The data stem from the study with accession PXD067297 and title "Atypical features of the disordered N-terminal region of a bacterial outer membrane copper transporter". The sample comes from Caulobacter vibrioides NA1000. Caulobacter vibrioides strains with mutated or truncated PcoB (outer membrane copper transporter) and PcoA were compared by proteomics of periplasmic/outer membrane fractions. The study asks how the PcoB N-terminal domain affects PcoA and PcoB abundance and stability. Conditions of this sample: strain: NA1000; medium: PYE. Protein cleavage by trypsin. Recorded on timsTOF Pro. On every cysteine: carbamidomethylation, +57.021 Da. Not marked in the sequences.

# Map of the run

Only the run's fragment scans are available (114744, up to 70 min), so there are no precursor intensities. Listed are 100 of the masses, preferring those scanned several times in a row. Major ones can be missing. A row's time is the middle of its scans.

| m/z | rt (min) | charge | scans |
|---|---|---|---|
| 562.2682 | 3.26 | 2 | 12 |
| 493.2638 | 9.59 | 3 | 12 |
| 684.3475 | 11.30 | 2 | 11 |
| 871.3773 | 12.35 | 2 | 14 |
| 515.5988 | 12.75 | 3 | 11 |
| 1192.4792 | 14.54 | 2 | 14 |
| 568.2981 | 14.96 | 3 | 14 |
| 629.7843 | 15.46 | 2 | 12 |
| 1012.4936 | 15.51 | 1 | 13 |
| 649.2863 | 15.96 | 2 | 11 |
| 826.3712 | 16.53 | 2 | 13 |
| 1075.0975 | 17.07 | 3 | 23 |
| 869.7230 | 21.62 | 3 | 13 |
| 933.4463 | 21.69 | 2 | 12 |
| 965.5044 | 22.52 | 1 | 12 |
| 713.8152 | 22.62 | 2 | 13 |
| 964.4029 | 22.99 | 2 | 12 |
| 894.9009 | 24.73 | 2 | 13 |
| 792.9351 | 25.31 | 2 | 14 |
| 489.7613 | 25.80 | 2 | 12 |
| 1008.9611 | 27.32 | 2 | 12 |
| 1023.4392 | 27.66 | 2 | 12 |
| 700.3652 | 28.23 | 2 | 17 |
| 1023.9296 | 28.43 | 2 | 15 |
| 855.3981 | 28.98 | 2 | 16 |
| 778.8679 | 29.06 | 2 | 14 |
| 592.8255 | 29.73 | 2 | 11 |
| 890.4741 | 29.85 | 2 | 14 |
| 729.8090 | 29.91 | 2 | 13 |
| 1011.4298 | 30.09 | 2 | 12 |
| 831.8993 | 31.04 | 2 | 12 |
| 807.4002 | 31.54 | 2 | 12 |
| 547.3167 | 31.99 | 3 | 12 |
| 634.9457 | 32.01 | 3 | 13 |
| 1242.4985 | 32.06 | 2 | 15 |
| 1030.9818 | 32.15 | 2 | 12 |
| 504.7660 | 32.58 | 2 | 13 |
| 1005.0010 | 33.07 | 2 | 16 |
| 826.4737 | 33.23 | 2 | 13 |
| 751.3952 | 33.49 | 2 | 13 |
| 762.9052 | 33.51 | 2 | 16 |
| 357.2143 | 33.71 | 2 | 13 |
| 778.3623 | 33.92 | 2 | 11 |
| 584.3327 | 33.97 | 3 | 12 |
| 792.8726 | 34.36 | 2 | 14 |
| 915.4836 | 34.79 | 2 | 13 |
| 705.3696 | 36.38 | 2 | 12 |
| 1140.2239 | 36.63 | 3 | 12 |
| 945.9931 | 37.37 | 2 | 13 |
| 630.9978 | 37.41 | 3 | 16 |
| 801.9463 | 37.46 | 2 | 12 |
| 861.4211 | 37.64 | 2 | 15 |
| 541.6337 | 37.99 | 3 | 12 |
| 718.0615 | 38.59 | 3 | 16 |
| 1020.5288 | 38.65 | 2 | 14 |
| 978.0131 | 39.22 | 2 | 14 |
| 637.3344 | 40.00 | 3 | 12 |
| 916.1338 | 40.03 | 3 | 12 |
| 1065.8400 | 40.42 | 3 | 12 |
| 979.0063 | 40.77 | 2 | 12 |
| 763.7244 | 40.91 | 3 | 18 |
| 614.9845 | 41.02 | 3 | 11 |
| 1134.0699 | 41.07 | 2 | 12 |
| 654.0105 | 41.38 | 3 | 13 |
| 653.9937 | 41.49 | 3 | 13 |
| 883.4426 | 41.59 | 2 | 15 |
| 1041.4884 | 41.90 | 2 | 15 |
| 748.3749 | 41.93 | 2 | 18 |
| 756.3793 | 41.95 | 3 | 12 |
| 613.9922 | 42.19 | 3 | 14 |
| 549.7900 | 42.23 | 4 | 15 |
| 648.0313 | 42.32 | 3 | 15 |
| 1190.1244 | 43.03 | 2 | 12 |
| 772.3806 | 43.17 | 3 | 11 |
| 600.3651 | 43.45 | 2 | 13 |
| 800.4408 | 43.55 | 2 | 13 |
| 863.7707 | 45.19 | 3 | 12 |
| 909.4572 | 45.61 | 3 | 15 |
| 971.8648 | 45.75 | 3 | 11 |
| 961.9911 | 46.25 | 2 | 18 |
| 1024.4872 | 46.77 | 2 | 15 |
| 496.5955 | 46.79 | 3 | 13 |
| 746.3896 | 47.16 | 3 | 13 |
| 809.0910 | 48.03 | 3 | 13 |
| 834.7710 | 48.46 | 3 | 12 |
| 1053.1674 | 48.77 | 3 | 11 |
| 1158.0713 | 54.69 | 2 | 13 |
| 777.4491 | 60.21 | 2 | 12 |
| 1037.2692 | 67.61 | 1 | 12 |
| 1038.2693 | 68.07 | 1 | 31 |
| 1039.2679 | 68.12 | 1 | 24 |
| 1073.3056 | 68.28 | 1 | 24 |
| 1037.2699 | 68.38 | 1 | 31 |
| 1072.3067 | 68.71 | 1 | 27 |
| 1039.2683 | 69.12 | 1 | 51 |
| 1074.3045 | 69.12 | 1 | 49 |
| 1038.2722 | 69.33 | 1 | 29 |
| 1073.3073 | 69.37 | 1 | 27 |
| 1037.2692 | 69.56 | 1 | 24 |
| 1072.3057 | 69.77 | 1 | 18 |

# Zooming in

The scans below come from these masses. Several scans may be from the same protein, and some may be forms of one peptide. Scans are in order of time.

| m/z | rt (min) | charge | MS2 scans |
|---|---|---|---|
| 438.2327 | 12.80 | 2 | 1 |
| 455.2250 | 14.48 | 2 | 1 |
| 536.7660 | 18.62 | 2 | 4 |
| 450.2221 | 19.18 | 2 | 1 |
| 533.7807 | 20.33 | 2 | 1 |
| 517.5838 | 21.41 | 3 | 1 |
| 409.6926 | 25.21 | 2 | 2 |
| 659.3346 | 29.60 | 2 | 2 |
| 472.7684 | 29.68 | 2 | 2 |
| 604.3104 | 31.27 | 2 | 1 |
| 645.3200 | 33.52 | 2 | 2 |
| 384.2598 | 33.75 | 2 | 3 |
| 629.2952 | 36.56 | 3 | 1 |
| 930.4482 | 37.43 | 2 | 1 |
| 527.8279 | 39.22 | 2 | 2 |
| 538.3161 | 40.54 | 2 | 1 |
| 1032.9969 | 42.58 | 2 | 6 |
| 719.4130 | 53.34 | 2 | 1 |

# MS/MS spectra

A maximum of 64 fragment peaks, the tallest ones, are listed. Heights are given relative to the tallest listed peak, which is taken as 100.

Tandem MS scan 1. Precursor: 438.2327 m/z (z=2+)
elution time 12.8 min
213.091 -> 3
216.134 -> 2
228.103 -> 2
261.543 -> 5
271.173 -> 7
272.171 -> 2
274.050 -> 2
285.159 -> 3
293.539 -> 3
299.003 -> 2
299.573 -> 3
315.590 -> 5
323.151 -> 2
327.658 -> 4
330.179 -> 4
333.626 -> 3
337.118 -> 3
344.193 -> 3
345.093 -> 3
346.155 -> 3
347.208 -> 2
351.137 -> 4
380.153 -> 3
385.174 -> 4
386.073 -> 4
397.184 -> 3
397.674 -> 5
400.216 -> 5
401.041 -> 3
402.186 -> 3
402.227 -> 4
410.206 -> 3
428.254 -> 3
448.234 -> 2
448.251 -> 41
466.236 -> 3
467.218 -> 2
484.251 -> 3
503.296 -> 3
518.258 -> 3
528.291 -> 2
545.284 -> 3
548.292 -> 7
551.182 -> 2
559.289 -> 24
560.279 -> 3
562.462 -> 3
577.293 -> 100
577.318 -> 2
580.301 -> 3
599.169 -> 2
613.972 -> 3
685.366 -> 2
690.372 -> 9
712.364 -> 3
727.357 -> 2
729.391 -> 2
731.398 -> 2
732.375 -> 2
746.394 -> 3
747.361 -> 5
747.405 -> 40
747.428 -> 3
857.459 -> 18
Explained peaks: y3 +ATR at 347.208; y4 +T at 448.251; y5 +E at 577.293; y6 +L at 690.372; y7 +G at 747.405; y3-NH3 at 330.179; y5-H2O at 559.289; y7-H2O at 729.391; b5-H2O at 410.206
Top candidate: GAGLETATR, very high, 99%
From: Probable cytosol aminopeptidase (pepA, A0A0H3C759)

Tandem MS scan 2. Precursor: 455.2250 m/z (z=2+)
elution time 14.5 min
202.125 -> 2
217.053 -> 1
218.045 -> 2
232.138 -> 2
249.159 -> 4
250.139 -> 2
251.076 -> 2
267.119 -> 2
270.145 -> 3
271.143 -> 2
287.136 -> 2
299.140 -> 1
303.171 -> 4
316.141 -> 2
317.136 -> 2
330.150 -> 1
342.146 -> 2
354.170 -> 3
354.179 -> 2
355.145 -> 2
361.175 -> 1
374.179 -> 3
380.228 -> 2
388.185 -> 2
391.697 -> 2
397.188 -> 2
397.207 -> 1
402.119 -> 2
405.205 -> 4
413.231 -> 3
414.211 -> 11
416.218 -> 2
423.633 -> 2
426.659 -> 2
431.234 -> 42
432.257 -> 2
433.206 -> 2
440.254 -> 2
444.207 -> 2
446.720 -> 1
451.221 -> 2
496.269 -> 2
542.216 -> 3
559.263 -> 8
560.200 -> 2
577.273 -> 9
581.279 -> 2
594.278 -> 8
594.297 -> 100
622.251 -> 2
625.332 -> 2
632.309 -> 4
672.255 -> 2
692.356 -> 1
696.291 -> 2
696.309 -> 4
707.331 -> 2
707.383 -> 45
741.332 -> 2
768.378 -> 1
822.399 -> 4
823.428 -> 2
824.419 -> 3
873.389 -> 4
Explained peaks: y2 +GR at 232.138; y4 +QA at 431.234; y5 +Y at 594.297; y6 +L at 707.383; y7 +D at 822.399; y4-NH3 at 414.211; y5-NH3 at 577.273; p-NH3^2 at 446.720
Top candidate: SDLYQAGR, very high, 99%
From: Probable cytosol aminopeptidase (pepA, A0A0H3C759)

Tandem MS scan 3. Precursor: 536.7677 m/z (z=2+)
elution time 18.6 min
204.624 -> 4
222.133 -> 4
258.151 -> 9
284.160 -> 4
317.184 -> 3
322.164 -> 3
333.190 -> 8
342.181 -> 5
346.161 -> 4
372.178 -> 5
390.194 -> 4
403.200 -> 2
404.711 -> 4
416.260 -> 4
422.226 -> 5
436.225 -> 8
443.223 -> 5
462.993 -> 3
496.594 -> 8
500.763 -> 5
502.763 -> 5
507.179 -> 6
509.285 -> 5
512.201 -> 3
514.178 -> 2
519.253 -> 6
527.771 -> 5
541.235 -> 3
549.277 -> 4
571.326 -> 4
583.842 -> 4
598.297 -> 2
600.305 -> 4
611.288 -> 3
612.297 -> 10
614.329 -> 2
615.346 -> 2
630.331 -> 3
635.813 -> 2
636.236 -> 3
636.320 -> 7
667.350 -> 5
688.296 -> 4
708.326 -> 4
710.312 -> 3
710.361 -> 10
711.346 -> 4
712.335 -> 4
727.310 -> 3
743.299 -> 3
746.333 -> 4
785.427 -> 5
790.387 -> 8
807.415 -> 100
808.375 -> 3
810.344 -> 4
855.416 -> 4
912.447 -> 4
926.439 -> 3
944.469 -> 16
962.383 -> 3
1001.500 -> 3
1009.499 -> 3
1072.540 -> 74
Explained peaks: y4 at 611.288; y5 +V at 710.361; y6 +P at 807.415; y7 +H at 944.469; y8 +G at 1001.500; b6 at 549.277; b7 +Y at 712.335; y6-NH3 at 790.387; p-H2O^2 at 527.771; internal PVS at 284.160
Top candidate: AGHPVSYWR, very high, 99%
From: DNA polymerase III, chi subunit (CCNA_01764, A0A0H3C8Z4)

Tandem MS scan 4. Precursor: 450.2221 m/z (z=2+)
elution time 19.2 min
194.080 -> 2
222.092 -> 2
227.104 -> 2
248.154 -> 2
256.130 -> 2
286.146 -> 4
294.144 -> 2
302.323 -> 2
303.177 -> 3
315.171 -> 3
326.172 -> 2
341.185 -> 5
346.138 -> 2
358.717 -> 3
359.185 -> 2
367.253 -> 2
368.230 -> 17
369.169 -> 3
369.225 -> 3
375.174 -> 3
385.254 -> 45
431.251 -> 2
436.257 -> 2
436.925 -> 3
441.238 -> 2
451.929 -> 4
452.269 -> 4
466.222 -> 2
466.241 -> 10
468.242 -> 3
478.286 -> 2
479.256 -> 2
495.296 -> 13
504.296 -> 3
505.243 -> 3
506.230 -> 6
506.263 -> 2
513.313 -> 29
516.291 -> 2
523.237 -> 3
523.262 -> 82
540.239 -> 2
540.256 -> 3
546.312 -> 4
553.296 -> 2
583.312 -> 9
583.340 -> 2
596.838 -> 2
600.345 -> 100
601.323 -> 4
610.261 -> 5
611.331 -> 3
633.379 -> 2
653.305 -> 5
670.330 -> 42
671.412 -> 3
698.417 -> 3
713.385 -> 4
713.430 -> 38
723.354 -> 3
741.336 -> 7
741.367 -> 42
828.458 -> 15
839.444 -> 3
Explained peaks: y3 +GAR at 303.177; y4 +Y at 466.241; y5 +G at 523.262; y6 +F at 670.330; y7 +A at 741.367; y5-NH3 at 506.230; y6-NH3 at 653.305
Top candidate: SAAFGYGAR, very high, 99%
From: Probable cytosol aminopeptidase (pepA, A0A0H3C759)
Probable co-eluting peptide: ADLSQPIR/2 at m/z 450.25, with y3 at 385.254; y4 at 513.313; y5 at 600.345; y6 at 713.430; y7 at 828.458

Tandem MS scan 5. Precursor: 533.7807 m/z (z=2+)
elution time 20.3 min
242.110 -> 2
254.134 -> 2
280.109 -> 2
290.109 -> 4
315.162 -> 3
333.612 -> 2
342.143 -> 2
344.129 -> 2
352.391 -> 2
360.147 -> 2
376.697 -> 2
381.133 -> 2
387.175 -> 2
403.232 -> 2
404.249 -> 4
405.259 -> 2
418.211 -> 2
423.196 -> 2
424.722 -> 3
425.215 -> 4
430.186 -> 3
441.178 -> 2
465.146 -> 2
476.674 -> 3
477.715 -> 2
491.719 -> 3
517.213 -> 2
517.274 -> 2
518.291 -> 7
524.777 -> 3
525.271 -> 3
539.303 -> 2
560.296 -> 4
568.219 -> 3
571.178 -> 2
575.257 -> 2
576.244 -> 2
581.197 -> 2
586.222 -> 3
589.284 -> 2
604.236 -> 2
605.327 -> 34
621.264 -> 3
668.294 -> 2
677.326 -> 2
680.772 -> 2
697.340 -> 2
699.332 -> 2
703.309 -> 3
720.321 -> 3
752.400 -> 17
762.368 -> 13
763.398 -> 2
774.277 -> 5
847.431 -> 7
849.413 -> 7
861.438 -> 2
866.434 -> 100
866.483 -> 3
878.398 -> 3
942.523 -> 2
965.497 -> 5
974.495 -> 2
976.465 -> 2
Explained peaks: y4 at 404.249; y5 +N at 518.291; y6 +S at 605.327; y7 +F at 752.400; y7^2 at 376.697; y8 +N at 866.434; y9 +V at 965.497; b3 +TVN at 315.162; y8-NH3 at 849.413; y8-H2O^2 at 424.722; y8-NH3^2 at 425.215; p-H2O^2 at 524.777; p-NH3^2 at 525.271; internal SNSA at 360.147
Top candidate: TVNFSNSAVK, very high, 99%
From: Probable cytosol aminopeptidase (pepA, A0A0H3C759)

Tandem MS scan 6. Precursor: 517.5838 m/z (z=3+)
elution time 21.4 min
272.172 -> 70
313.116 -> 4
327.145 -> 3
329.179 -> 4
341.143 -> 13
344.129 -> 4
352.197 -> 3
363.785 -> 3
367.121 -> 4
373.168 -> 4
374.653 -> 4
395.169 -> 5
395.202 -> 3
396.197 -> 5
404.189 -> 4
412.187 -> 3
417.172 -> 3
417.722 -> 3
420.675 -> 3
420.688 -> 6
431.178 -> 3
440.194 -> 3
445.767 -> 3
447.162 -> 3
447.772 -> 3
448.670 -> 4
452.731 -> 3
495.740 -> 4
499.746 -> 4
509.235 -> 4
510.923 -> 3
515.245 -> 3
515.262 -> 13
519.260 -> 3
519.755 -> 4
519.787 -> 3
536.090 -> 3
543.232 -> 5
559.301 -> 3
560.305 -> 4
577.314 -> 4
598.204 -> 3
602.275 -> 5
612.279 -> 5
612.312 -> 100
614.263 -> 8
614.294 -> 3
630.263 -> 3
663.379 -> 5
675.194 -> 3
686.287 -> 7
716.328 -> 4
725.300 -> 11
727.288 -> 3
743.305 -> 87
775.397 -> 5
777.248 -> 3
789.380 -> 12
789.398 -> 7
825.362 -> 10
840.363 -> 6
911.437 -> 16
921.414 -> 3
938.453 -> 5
Explained peaks: y2 +PR at 272.172; y5 +GAD at 515.262; y6 +P at 612.312; b4 at 395.169; b7 +SFG at 686.287; b8 +G at 743.305; b9 +P at 840.363; b9^2 at 420.688; y10-H2O^2 at 452.731; b8-H2O at 725.300; b10-H2O at 921.414
Top candidate: EAHGSFGGPVPGADPR, high, 90%
From: PF03932 family protein CutC (cutC, B8GZC1)

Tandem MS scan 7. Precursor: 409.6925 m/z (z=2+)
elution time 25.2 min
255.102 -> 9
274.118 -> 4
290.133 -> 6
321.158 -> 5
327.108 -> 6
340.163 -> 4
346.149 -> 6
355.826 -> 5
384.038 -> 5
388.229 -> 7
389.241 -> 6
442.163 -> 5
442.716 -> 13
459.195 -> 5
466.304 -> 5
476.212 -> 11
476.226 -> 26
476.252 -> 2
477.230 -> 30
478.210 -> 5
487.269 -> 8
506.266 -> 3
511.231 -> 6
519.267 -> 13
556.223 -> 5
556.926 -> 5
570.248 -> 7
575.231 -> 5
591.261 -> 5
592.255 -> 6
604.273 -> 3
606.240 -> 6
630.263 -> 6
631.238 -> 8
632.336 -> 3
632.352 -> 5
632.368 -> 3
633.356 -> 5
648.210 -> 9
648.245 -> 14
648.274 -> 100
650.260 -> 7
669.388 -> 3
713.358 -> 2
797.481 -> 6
Explained peaks: y3 +WDR at 476.226; y4 +D at 591.261; y5 +G at 648.274; y3-NH3 at 459.195; y5-H2O at 630.263; y5-NH3 at 631.238; b5-H2O at 511.231
Top candidate: GLGDWDR, high, 95%
From: Probable cytosol aminopeptidase (pepA, A0A0H3C759)

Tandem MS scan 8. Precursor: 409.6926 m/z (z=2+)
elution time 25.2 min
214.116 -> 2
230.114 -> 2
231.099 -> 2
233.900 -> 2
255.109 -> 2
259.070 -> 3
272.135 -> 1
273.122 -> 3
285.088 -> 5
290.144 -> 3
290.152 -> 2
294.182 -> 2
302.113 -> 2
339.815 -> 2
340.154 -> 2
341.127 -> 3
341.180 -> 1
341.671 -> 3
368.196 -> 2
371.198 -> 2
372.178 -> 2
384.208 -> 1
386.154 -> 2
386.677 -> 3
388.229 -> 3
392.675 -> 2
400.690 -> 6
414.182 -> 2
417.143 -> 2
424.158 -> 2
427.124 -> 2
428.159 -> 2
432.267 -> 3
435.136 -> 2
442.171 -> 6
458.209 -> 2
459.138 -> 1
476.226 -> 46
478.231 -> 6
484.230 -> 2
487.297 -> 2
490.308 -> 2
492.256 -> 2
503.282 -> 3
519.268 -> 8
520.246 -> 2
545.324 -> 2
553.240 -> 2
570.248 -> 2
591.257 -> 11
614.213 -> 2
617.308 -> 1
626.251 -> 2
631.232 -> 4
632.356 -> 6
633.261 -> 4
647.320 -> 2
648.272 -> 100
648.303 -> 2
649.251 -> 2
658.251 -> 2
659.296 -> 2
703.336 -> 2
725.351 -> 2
The same precursor as scan 7 and at about the same time. The peaks in common include scan 7's y3, y4 and y5.
Explained peaks: y2 +DR at 290.144; y3 +W at 476.226; y4 +D at 591.257; y5 +G at 648.272; y2-H2O at 272.135; y2-NH3 at 273.122; y3-H2O at 458.209; y6-H2O^2 at 372.178; b6-H2O at 626.251; p-H2O^2 at 400.690; internal DW at 302.113; internal DWD at 417.143
Top candidate: GLGDWDR, high, 95%
From: Probable cytosol aminopeptidase (pepA, A0A0H3C759)

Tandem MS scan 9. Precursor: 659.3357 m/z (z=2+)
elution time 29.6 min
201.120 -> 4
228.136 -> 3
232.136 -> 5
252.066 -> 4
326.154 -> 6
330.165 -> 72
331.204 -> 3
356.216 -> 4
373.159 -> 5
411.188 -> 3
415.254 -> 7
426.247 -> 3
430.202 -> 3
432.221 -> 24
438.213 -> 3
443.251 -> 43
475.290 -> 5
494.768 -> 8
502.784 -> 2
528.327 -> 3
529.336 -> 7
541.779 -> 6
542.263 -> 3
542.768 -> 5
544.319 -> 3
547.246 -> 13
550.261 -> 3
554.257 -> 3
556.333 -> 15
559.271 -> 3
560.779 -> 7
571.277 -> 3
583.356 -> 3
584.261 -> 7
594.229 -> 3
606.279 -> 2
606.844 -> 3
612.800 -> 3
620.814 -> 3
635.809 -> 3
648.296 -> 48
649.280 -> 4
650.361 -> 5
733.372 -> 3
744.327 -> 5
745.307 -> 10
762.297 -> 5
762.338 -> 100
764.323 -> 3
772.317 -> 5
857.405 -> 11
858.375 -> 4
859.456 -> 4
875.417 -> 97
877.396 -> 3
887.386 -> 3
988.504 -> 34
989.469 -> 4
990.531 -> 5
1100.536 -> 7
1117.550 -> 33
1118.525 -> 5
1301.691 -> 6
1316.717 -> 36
Explained peaks: y4 at 432.221; y5 +D at 547.246; y6 +T at 648.296; y7 +N at 762.338; y8 +I at 875.417; y8^2 at 438.213; y9 +I at 988.504; y10 +E at 1117.550; y10^2 at 559.271; b2 +SI at 201.120; b3 +E at 330.165; b4 +I at 443.251; b5 +I at 556.333; y7-H2O at 744.327; y7-NH3 at 745.307; y7-NH3^2 at 373.159; y8-H2O at 857.405; y10-NH3 at 1100.536; a4 at 415.254; internal IEI at 356.216
Top candidate: SIEIINTDAEGR, very high, 99%
From: Probable cytosol aminopeptidase (pepA, A0A0H3C759)

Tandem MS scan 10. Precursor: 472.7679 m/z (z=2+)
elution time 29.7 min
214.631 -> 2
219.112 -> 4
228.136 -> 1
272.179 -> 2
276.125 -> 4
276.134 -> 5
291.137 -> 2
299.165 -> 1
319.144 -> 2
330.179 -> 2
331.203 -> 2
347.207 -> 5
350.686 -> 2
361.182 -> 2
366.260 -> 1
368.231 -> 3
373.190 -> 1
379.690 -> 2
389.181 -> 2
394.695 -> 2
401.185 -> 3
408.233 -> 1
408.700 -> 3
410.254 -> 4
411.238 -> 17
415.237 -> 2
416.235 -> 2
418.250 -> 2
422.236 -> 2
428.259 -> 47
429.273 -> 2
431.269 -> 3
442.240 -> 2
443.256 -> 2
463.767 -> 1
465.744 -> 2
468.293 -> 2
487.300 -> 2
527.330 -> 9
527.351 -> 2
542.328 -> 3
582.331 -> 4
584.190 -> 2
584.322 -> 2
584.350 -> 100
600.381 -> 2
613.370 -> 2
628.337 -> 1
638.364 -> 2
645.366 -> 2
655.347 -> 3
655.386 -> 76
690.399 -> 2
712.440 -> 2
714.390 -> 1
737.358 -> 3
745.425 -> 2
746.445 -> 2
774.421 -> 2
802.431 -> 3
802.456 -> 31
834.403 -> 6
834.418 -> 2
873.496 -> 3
Explained peaks: y3 +GVR at 331.203; y4 +P at 428.259; y5 +V at 527.330; y6 +G at 584.350; y7 +A at 655.386; y8 +F at 802.456; y9 +A at 873.496; b4 at 361.182; y4-NH3 at 411.238; y7-NH3 at 638.364; p-H2O^2 at 463.767; internal AF at 219.112; internal FAG at 276.134
Top candidate: AAFAGVPGVR, very high, 99%
From: Probable cytosol aminopeptidase (pepA, A0A0H3C759)

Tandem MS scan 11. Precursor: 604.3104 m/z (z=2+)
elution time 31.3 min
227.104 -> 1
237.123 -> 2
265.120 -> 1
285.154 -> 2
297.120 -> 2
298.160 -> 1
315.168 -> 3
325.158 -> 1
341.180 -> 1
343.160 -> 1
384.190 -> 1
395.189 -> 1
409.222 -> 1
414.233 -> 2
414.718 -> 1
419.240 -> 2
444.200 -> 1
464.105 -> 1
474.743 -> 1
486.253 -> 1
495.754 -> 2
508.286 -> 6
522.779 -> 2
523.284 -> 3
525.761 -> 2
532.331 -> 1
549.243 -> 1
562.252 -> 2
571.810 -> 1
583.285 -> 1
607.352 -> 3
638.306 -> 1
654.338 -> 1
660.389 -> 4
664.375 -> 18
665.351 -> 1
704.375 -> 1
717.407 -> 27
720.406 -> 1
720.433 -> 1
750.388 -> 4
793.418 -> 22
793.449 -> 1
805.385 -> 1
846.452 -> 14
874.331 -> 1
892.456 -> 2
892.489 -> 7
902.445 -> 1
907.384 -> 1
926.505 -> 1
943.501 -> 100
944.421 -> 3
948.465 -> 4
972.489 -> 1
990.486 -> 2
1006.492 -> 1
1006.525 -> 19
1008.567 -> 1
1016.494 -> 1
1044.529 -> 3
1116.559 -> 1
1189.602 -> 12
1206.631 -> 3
Explained peaks: y3 +MLR at 419.240; y4 +I at 532.331; y6 +GA at 660.389; y7 +G at 717.407; y8 +E at 846.452; y9 +P at 943.501; y10^2 +T at 522.779; b2 +YT at 265.120; y8-H2O^2 at 414.718; a2 at 237.123; internal PE at 227.104
Top candidate: YTPEGGAIMLR, very high, 99%
From: histidine kinase (CCNA_02842, A0A0H3CAU7)
Probable co-eluting peptide: TVNVEGVVAYR/2 at m/z 603.82, with b3 at 315.168; y3 at 409.222; b4 at 414.233; y4 at 508.286; y6 at 664.375; y7 at 793.418; y8 at 892.489

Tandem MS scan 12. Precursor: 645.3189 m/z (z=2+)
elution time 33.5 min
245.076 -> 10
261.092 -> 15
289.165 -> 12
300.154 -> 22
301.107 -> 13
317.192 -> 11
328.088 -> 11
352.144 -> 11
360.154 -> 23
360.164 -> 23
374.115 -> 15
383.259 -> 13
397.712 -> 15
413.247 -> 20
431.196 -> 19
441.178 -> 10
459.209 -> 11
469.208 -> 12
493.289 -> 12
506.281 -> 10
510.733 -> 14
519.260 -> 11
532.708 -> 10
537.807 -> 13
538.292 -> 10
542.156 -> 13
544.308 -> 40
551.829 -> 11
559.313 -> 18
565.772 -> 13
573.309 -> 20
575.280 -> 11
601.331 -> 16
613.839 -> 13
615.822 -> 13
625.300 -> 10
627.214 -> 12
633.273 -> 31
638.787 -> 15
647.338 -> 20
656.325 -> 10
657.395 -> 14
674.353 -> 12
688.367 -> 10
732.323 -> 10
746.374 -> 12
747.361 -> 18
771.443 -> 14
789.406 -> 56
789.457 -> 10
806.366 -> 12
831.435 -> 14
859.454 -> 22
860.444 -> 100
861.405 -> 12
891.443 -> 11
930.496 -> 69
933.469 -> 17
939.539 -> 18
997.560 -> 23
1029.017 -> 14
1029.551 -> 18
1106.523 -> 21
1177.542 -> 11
Explained peaks: y6 at 633.273; y7 +I at 746.374; y8 +L at 859.454; y9 +A at 930.496; y10 +V at 1029.551; b2 +ME at 261.092; b3 +V at 360.154; b4 +A at 431.196; y10-H2O^2 at 506.281
Top candidate: MEVALIDAENGK, high, 90%
From: histidine kinase (CCNA_02842, A0A0H3CAU7)
Probable co-eluting peptide: LADMATELEAAR/2 at m/z 645.82, with b3 at 300.154; y3 at 317.192; y6 at 688.367; b7 at 732.323; y8 at 860.444; y10 at 1106.523

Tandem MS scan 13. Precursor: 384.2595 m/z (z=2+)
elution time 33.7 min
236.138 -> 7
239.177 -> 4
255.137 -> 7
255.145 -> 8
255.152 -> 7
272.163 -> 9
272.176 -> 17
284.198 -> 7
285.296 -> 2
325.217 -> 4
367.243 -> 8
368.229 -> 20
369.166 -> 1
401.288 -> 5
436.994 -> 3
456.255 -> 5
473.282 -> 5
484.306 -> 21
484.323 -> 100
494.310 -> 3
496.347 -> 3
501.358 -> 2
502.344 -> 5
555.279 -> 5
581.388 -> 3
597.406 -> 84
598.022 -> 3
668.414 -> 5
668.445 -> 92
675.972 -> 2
Explained peaks: y2 +PR at 272.176; y4 +VL at 484.323; y5 +L at 597.406; y6 +A at 668.445; b3 +VAL at 284.198; b5 +VL at 496.347; y2-NH3 at 255.145; y3-H2O at 367.243; y3-NH3 at 368.229
Top candidate: VALVLPR, very high, 99%
From: histidine kinase (CCNA_02842, A0A0H3CAU7)

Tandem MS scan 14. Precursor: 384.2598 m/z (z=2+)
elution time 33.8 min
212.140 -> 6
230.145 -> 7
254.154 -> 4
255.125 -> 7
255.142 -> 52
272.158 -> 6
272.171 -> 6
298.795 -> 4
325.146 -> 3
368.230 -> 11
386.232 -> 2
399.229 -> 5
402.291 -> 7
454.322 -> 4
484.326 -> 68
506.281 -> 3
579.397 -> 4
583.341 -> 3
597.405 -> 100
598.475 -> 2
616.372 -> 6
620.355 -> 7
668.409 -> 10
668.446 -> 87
The same precursor as scan 13 and at about the same time. The peaks in common include that scan's y2, y4, y5 and y6.
Explained peaks: y2 +PR at 272.171; y4 +VL at 484.326; y5 +L at 597.405; y6 +A at 668.446; y2-NH3 at 255.142; y3-NH3 at 368.230
Top candidate: VALVLPR, very high, 99%
From: histidine kinase (CCNA_02842, A0A0H3CAU7)

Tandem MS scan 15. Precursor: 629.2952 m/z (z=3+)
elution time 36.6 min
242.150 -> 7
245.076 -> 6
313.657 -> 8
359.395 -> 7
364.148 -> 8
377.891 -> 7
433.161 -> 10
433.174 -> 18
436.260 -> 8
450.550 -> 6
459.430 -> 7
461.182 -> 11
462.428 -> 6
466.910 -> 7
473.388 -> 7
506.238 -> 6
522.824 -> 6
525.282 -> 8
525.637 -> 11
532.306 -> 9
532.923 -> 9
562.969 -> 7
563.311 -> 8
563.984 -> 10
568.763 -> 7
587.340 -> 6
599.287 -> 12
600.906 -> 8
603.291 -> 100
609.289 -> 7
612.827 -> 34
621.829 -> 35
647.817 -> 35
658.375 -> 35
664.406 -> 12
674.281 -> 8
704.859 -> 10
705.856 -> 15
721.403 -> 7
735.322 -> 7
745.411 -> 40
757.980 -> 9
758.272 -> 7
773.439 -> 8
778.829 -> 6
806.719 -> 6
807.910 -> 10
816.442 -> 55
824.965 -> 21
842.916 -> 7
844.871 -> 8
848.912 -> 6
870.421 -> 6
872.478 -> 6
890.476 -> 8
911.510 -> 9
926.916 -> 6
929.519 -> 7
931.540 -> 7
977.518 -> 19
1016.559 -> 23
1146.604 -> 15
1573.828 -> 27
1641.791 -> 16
Explained peaks: y4 at 506.238; y5 +P at 603.291; y11^2 at 599.287; y12^2 +P at 647.817; y15 +SFL at 1641.791; b2 +ED at 245.076; internal GLA at 242.150
Top candidate: EDSFLPHGLASEPMAER, high, 90%
From: DNA polymerase III, chi subunit (CCNA_01764, A0A0H3C8Z4)

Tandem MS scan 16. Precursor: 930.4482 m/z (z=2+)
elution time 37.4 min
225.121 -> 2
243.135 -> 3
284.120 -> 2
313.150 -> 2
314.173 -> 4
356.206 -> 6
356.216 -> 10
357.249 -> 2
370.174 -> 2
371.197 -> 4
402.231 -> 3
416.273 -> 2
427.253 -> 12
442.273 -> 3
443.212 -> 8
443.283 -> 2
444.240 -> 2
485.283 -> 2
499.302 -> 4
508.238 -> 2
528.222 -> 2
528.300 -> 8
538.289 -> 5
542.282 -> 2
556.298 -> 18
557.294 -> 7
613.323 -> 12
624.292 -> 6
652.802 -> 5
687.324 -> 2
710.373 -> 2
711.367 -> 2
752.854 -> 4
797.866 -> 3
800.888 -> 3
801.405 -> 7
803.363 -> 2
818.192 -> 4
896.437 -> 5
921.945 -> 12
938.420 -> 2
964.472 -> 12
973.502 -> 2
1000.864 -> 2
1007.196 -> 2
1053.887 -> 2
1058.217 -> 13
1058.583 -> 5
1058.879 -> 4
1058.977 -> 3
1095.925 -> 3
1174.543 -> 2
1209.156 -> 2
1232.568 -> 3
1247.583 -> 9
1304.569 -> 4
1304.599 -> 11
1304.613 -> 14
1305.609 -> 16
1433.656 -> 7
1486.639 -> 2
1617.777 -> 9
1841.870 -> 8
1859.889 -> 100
Explained peaks: y4 at 442.273; y5 +G at 499.302; y8 +NGM at 801.405; y9 +Y at 964.472; y12 +PGE at 1247.583; y12^2 at 624.292; y13 +G at 1304.599; y13^2 at 652.802; y14 +E at 1433.656; y15^2 +A at 752.854; y16 +L at 1617.777; b2 +LE at 243.135; b3 +L at 356.216; b4 +A at 427.253; b5 +E at 556.298; b6 +G at 613.323; b7 +P at 710.373; b9 +GE at 896.437; y16-NH3^2 at 800.888; b2-H2O at 225.121; b5-H2O at 538.289; a5 at 528.300; p-NH3^2 at 921.945; p at 1859.889; internal ELA at 314.173; internal ELAE at 443.212; y13 isotope at 1305.609
Top candidate: LELAEGPGEYNGMGPGLR, very high, 99%
From: histidine kinase (CCNA_02842, A0A0H3CAU7)

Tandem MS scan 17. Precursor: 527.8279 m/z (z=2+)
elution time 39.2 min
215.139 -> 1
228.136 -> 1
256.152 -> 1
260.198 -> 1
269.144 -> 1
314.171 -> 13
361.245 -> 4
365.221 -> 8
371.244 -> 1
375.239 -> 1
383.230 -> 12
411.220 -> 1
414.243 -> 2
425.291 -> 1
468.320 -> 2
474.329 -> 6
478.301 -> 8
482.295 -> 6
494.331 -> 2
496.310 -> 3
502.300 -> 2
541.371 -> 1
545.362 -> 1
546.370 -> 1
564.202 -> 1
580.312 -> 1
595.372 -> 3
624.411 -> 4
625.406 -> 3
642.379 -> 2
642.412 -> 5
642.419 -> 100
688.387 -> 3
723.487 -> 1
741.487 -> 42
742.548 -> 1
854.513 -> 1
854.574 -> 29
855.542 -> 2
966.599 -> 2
Explained peaks: y2 +IK at 260.198; y3 +T at 361.245; y4 +L at 474.329; y5 +A at 545.362; y6 +P at 642.419; y7 +V at 741.487; y7^2 at 371.244; y8 +I at 854.574; b3 +AEI at 314.171; y6-H2O at 624.411; internal LT at 215.139; internal PALT at 383.230; internal PALTI at 496.310
Top candidate: AEIVPALTIK, very high, 99%
From: histidine kinase (CCNA_02842, A0A0H3CAU7)

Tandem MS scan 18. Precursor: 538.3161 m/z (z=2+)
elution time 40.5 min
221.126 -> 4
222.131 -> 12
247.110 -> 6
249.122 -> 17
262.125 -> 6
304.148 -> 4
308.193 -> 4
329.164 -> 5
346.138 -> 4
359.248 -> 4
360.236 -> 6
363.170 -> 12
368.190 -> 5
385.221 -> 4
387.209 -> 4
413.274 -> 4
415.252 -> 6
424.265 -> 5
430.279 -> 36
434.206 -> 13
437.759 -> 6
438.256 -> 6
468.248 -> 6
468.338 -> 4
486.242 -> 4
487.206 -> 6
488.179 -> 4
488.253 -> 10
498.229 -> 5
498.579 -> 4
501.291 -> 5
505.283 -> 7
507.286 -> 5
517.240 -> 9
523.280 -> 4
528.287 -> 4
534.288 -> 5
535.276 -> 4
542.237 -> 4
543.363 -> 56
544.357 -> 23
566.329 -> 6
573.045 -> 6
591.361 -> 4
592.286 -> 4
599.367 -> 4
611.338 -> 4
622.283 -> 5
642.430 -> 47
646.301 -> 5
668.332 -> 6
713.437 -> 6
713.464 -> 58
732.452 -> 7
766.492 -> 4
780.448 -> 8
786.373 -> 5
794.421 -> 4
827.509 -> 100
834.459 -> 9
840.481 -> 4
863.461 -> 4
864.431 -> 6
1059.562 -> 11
Explained peaks: y4 at 430.279; y5 +L at 543.363; y6 +V at 642.430; y7 +A at 713.464; y8 +N at 827.509; b2 +TF at 249.122; b3 +N at 363.170; b4 +A at 434.206; b3-NH3 at 346.138; a2 at 221.126
Top candidate: TFNAVLAIAR, very high, 99%
From: histidine kinase (CCNA_02842, A0A0H3CAU7)

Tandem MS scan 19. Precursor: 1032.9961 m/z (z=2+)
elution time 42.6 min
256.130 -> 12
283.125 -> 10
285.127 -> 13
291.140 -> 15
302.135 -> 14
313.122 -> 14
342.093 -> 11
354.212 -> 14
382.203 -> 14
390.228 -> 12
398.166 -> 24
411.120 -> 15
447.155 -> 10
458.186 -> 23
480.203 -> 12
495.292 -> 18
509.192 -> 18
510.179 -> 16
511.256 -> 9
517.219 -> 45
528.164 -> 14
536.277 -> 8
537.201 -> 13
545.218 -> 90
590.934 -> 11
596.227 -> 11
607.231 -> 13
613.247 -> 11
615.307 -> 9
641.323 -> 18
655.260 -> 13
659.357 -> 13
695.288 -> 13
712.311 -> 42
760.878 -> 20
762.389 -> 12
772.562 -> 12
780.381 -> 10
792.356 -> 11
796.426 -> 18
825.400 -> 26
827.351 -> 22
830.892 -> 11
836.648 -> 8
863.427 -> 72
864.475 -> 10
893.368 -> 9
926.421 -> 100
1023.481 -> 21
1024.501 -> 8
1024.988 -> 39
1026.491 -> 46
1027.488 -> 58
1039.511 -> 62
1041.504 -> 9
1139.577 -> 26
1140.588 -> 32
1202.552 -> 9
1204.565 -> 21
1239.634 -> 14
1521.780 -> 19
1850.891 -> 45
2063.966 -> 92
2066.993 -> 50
Explained peaks: y4 at 536.277; y7 +PET at 863.427; y8 +Y at 1026.491; y9 +I at 1139.577; y13^2 at 760.878; y14^2 +E at 825.400; y16 +SN at 1850.891; b3 +DVS at 302.135; b5 +NE at 545.218; b8 +PAN at 827.351; b9 +V at 926.421; b10 +I at 1039.511; b11 +Y at 1202.552; b4-H2O at 398.166; b7-H2O at 695.288; p-NH3^2 at 1024.501; internal PANVI at 495.292; y8 isotope at 1027.488; y9 isotope at 1140.588
Top candidate: DVSNEPANVIYPETFVDR, very high, 99%
From: Probable cytosol aminopeptidase (pepA, A0A0H3C759)

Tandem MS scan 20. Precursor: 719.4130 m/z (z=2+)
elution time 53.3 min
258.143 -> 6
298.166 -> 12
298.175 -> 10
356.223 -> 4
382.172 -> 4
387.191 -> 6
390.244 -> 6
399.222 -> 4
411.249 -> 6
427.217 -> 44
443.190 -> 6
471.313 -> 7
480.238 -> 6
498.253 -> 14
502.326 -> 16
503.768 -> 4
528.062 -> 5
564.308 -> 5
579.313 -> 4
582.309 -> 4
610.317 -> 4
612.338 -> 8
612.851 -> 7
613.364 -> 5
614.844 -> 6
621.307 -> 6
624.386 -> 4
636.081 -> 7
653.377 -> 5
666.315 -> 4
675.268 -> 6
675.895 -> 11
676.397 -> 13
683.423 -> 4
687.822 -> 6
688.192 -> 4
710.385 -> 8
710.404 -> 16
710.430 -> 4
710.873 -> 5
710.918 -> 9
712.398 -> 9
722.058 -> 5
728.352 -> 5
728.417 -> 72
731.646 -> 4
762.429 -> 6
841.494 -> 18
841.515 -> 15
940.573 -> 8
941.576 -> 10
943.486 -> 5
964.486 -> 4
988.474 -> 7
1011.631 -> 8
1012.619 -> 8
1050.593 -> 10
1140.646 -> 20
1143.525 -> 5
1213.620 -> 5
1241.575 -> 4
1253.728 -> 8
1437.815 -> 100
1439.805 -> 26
Explained peaks: y4 at 502.326; y6 +PE at 728.417; y7 +L at 841.494; y8 +V at 940.573; y10 +EA at 1140.646; y11 +L at 1253.728; y12^2 +P at 675.895; b3 +SPL at 298.175; b4 +E at 427.217; b5 +A at 498.253; b7 +VL at 710.404; y2-H2O at 258.143; b5-H2O at 480.238; b6-H2O at 579.313; a4 at 399.222; p at 1437.815; internal PELLE at 582.309; y12^2 isotope at 676.397
Top candidate: SPLEAVLPELLEK, very high, 99%
From: DNA polymerase III, chi subunit (CCNA_01764, A0A0H3C8Z4)

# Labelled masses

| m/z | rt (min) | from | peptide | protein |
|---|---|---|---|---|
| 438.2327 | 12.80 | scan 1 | GAGLETATR | pepA |
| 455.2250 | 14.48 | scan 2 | SDLYQAGR | pepA |
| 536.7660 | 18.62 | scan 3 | AGHPVSYWR | DNA polymerase III, chi subunit (A0A0H3C8Z4) |
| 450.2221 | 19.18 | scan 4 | SAAFGYGAR | pepA |
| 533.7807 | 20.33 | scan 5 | TVNFSNSAVK | pepA |
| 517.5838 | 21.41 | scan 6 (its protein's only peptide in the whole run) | EAHGSFGGPVPGADPR | cutC (rests on one peptide) |
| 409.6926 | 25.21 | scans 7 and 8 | GLGDWDR | pepA |
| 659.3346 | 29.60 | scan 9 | SIEIINTDAEGR | pepA |
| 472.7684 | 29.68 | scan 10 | AAFAGVPGVR | pepA |
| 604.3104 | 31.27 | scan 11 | YTPEGGAIMLR | histidine kinase (A0A0H3CAU7) |
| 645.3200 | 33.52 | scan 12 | MEVALIDAENGK | histidine kinase (A0A0H3CAU7) |
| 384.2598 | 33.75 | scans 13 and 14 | VALVLPR | histidine kinase (A0A0H3CAU7) |
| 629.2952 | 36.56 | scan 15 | EDSFLPHGLASEPMAER | DNA polymerase III, chi subunit (A0A0H3C8Z4) |
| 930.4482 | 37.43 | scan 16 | LELAEGPGEYNGMGPGLR | histidine kinase (A0A0H3CAU7) |
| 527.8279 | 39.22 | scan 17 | AEIVPALTIK | histidine kinase (A0A0H3CAU7) |
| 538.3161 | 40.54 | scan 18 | TFNAVLAIAR | histidine kinase (A0A0H3CAU7) |
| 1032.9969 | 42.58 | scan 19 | DVSNEPANVIYPETFVDR | pepA |
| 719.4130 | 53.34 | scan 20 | SPLEAVLPELLEK | DNA polymerase III, chi subunit (A0A0H3C8Z4) |

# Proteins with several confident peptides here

- Scans 1, 2, 4, 5, 7, 8, 9, 10 and 19: 8 peptides of Probable cytosol aminopeptidase (pepA, A0A0H3C759). These scans cover residues 45-54, 73-81, 90-98, 105-111, 168-175, 214-231, 234-243 and 369-380 of its 537 residues.
- Scans 3, 15 and 20: 3 peptides of DNA polymerase III, chi subunit (CCNA_01764, A0A0H3C8Z4). These scans cover residues 16-28, 58-74 and 134-142 of its 153 residues.
- Scans 11, 12, 13, 14, 16, 17 and 18: 6 peptides of histidine kinase (CCNA_02842, A0A0H3CAU7). These scans cover residues 262-273, 293-302, 341-350, 370-380 and 442-466 of its 468 residues.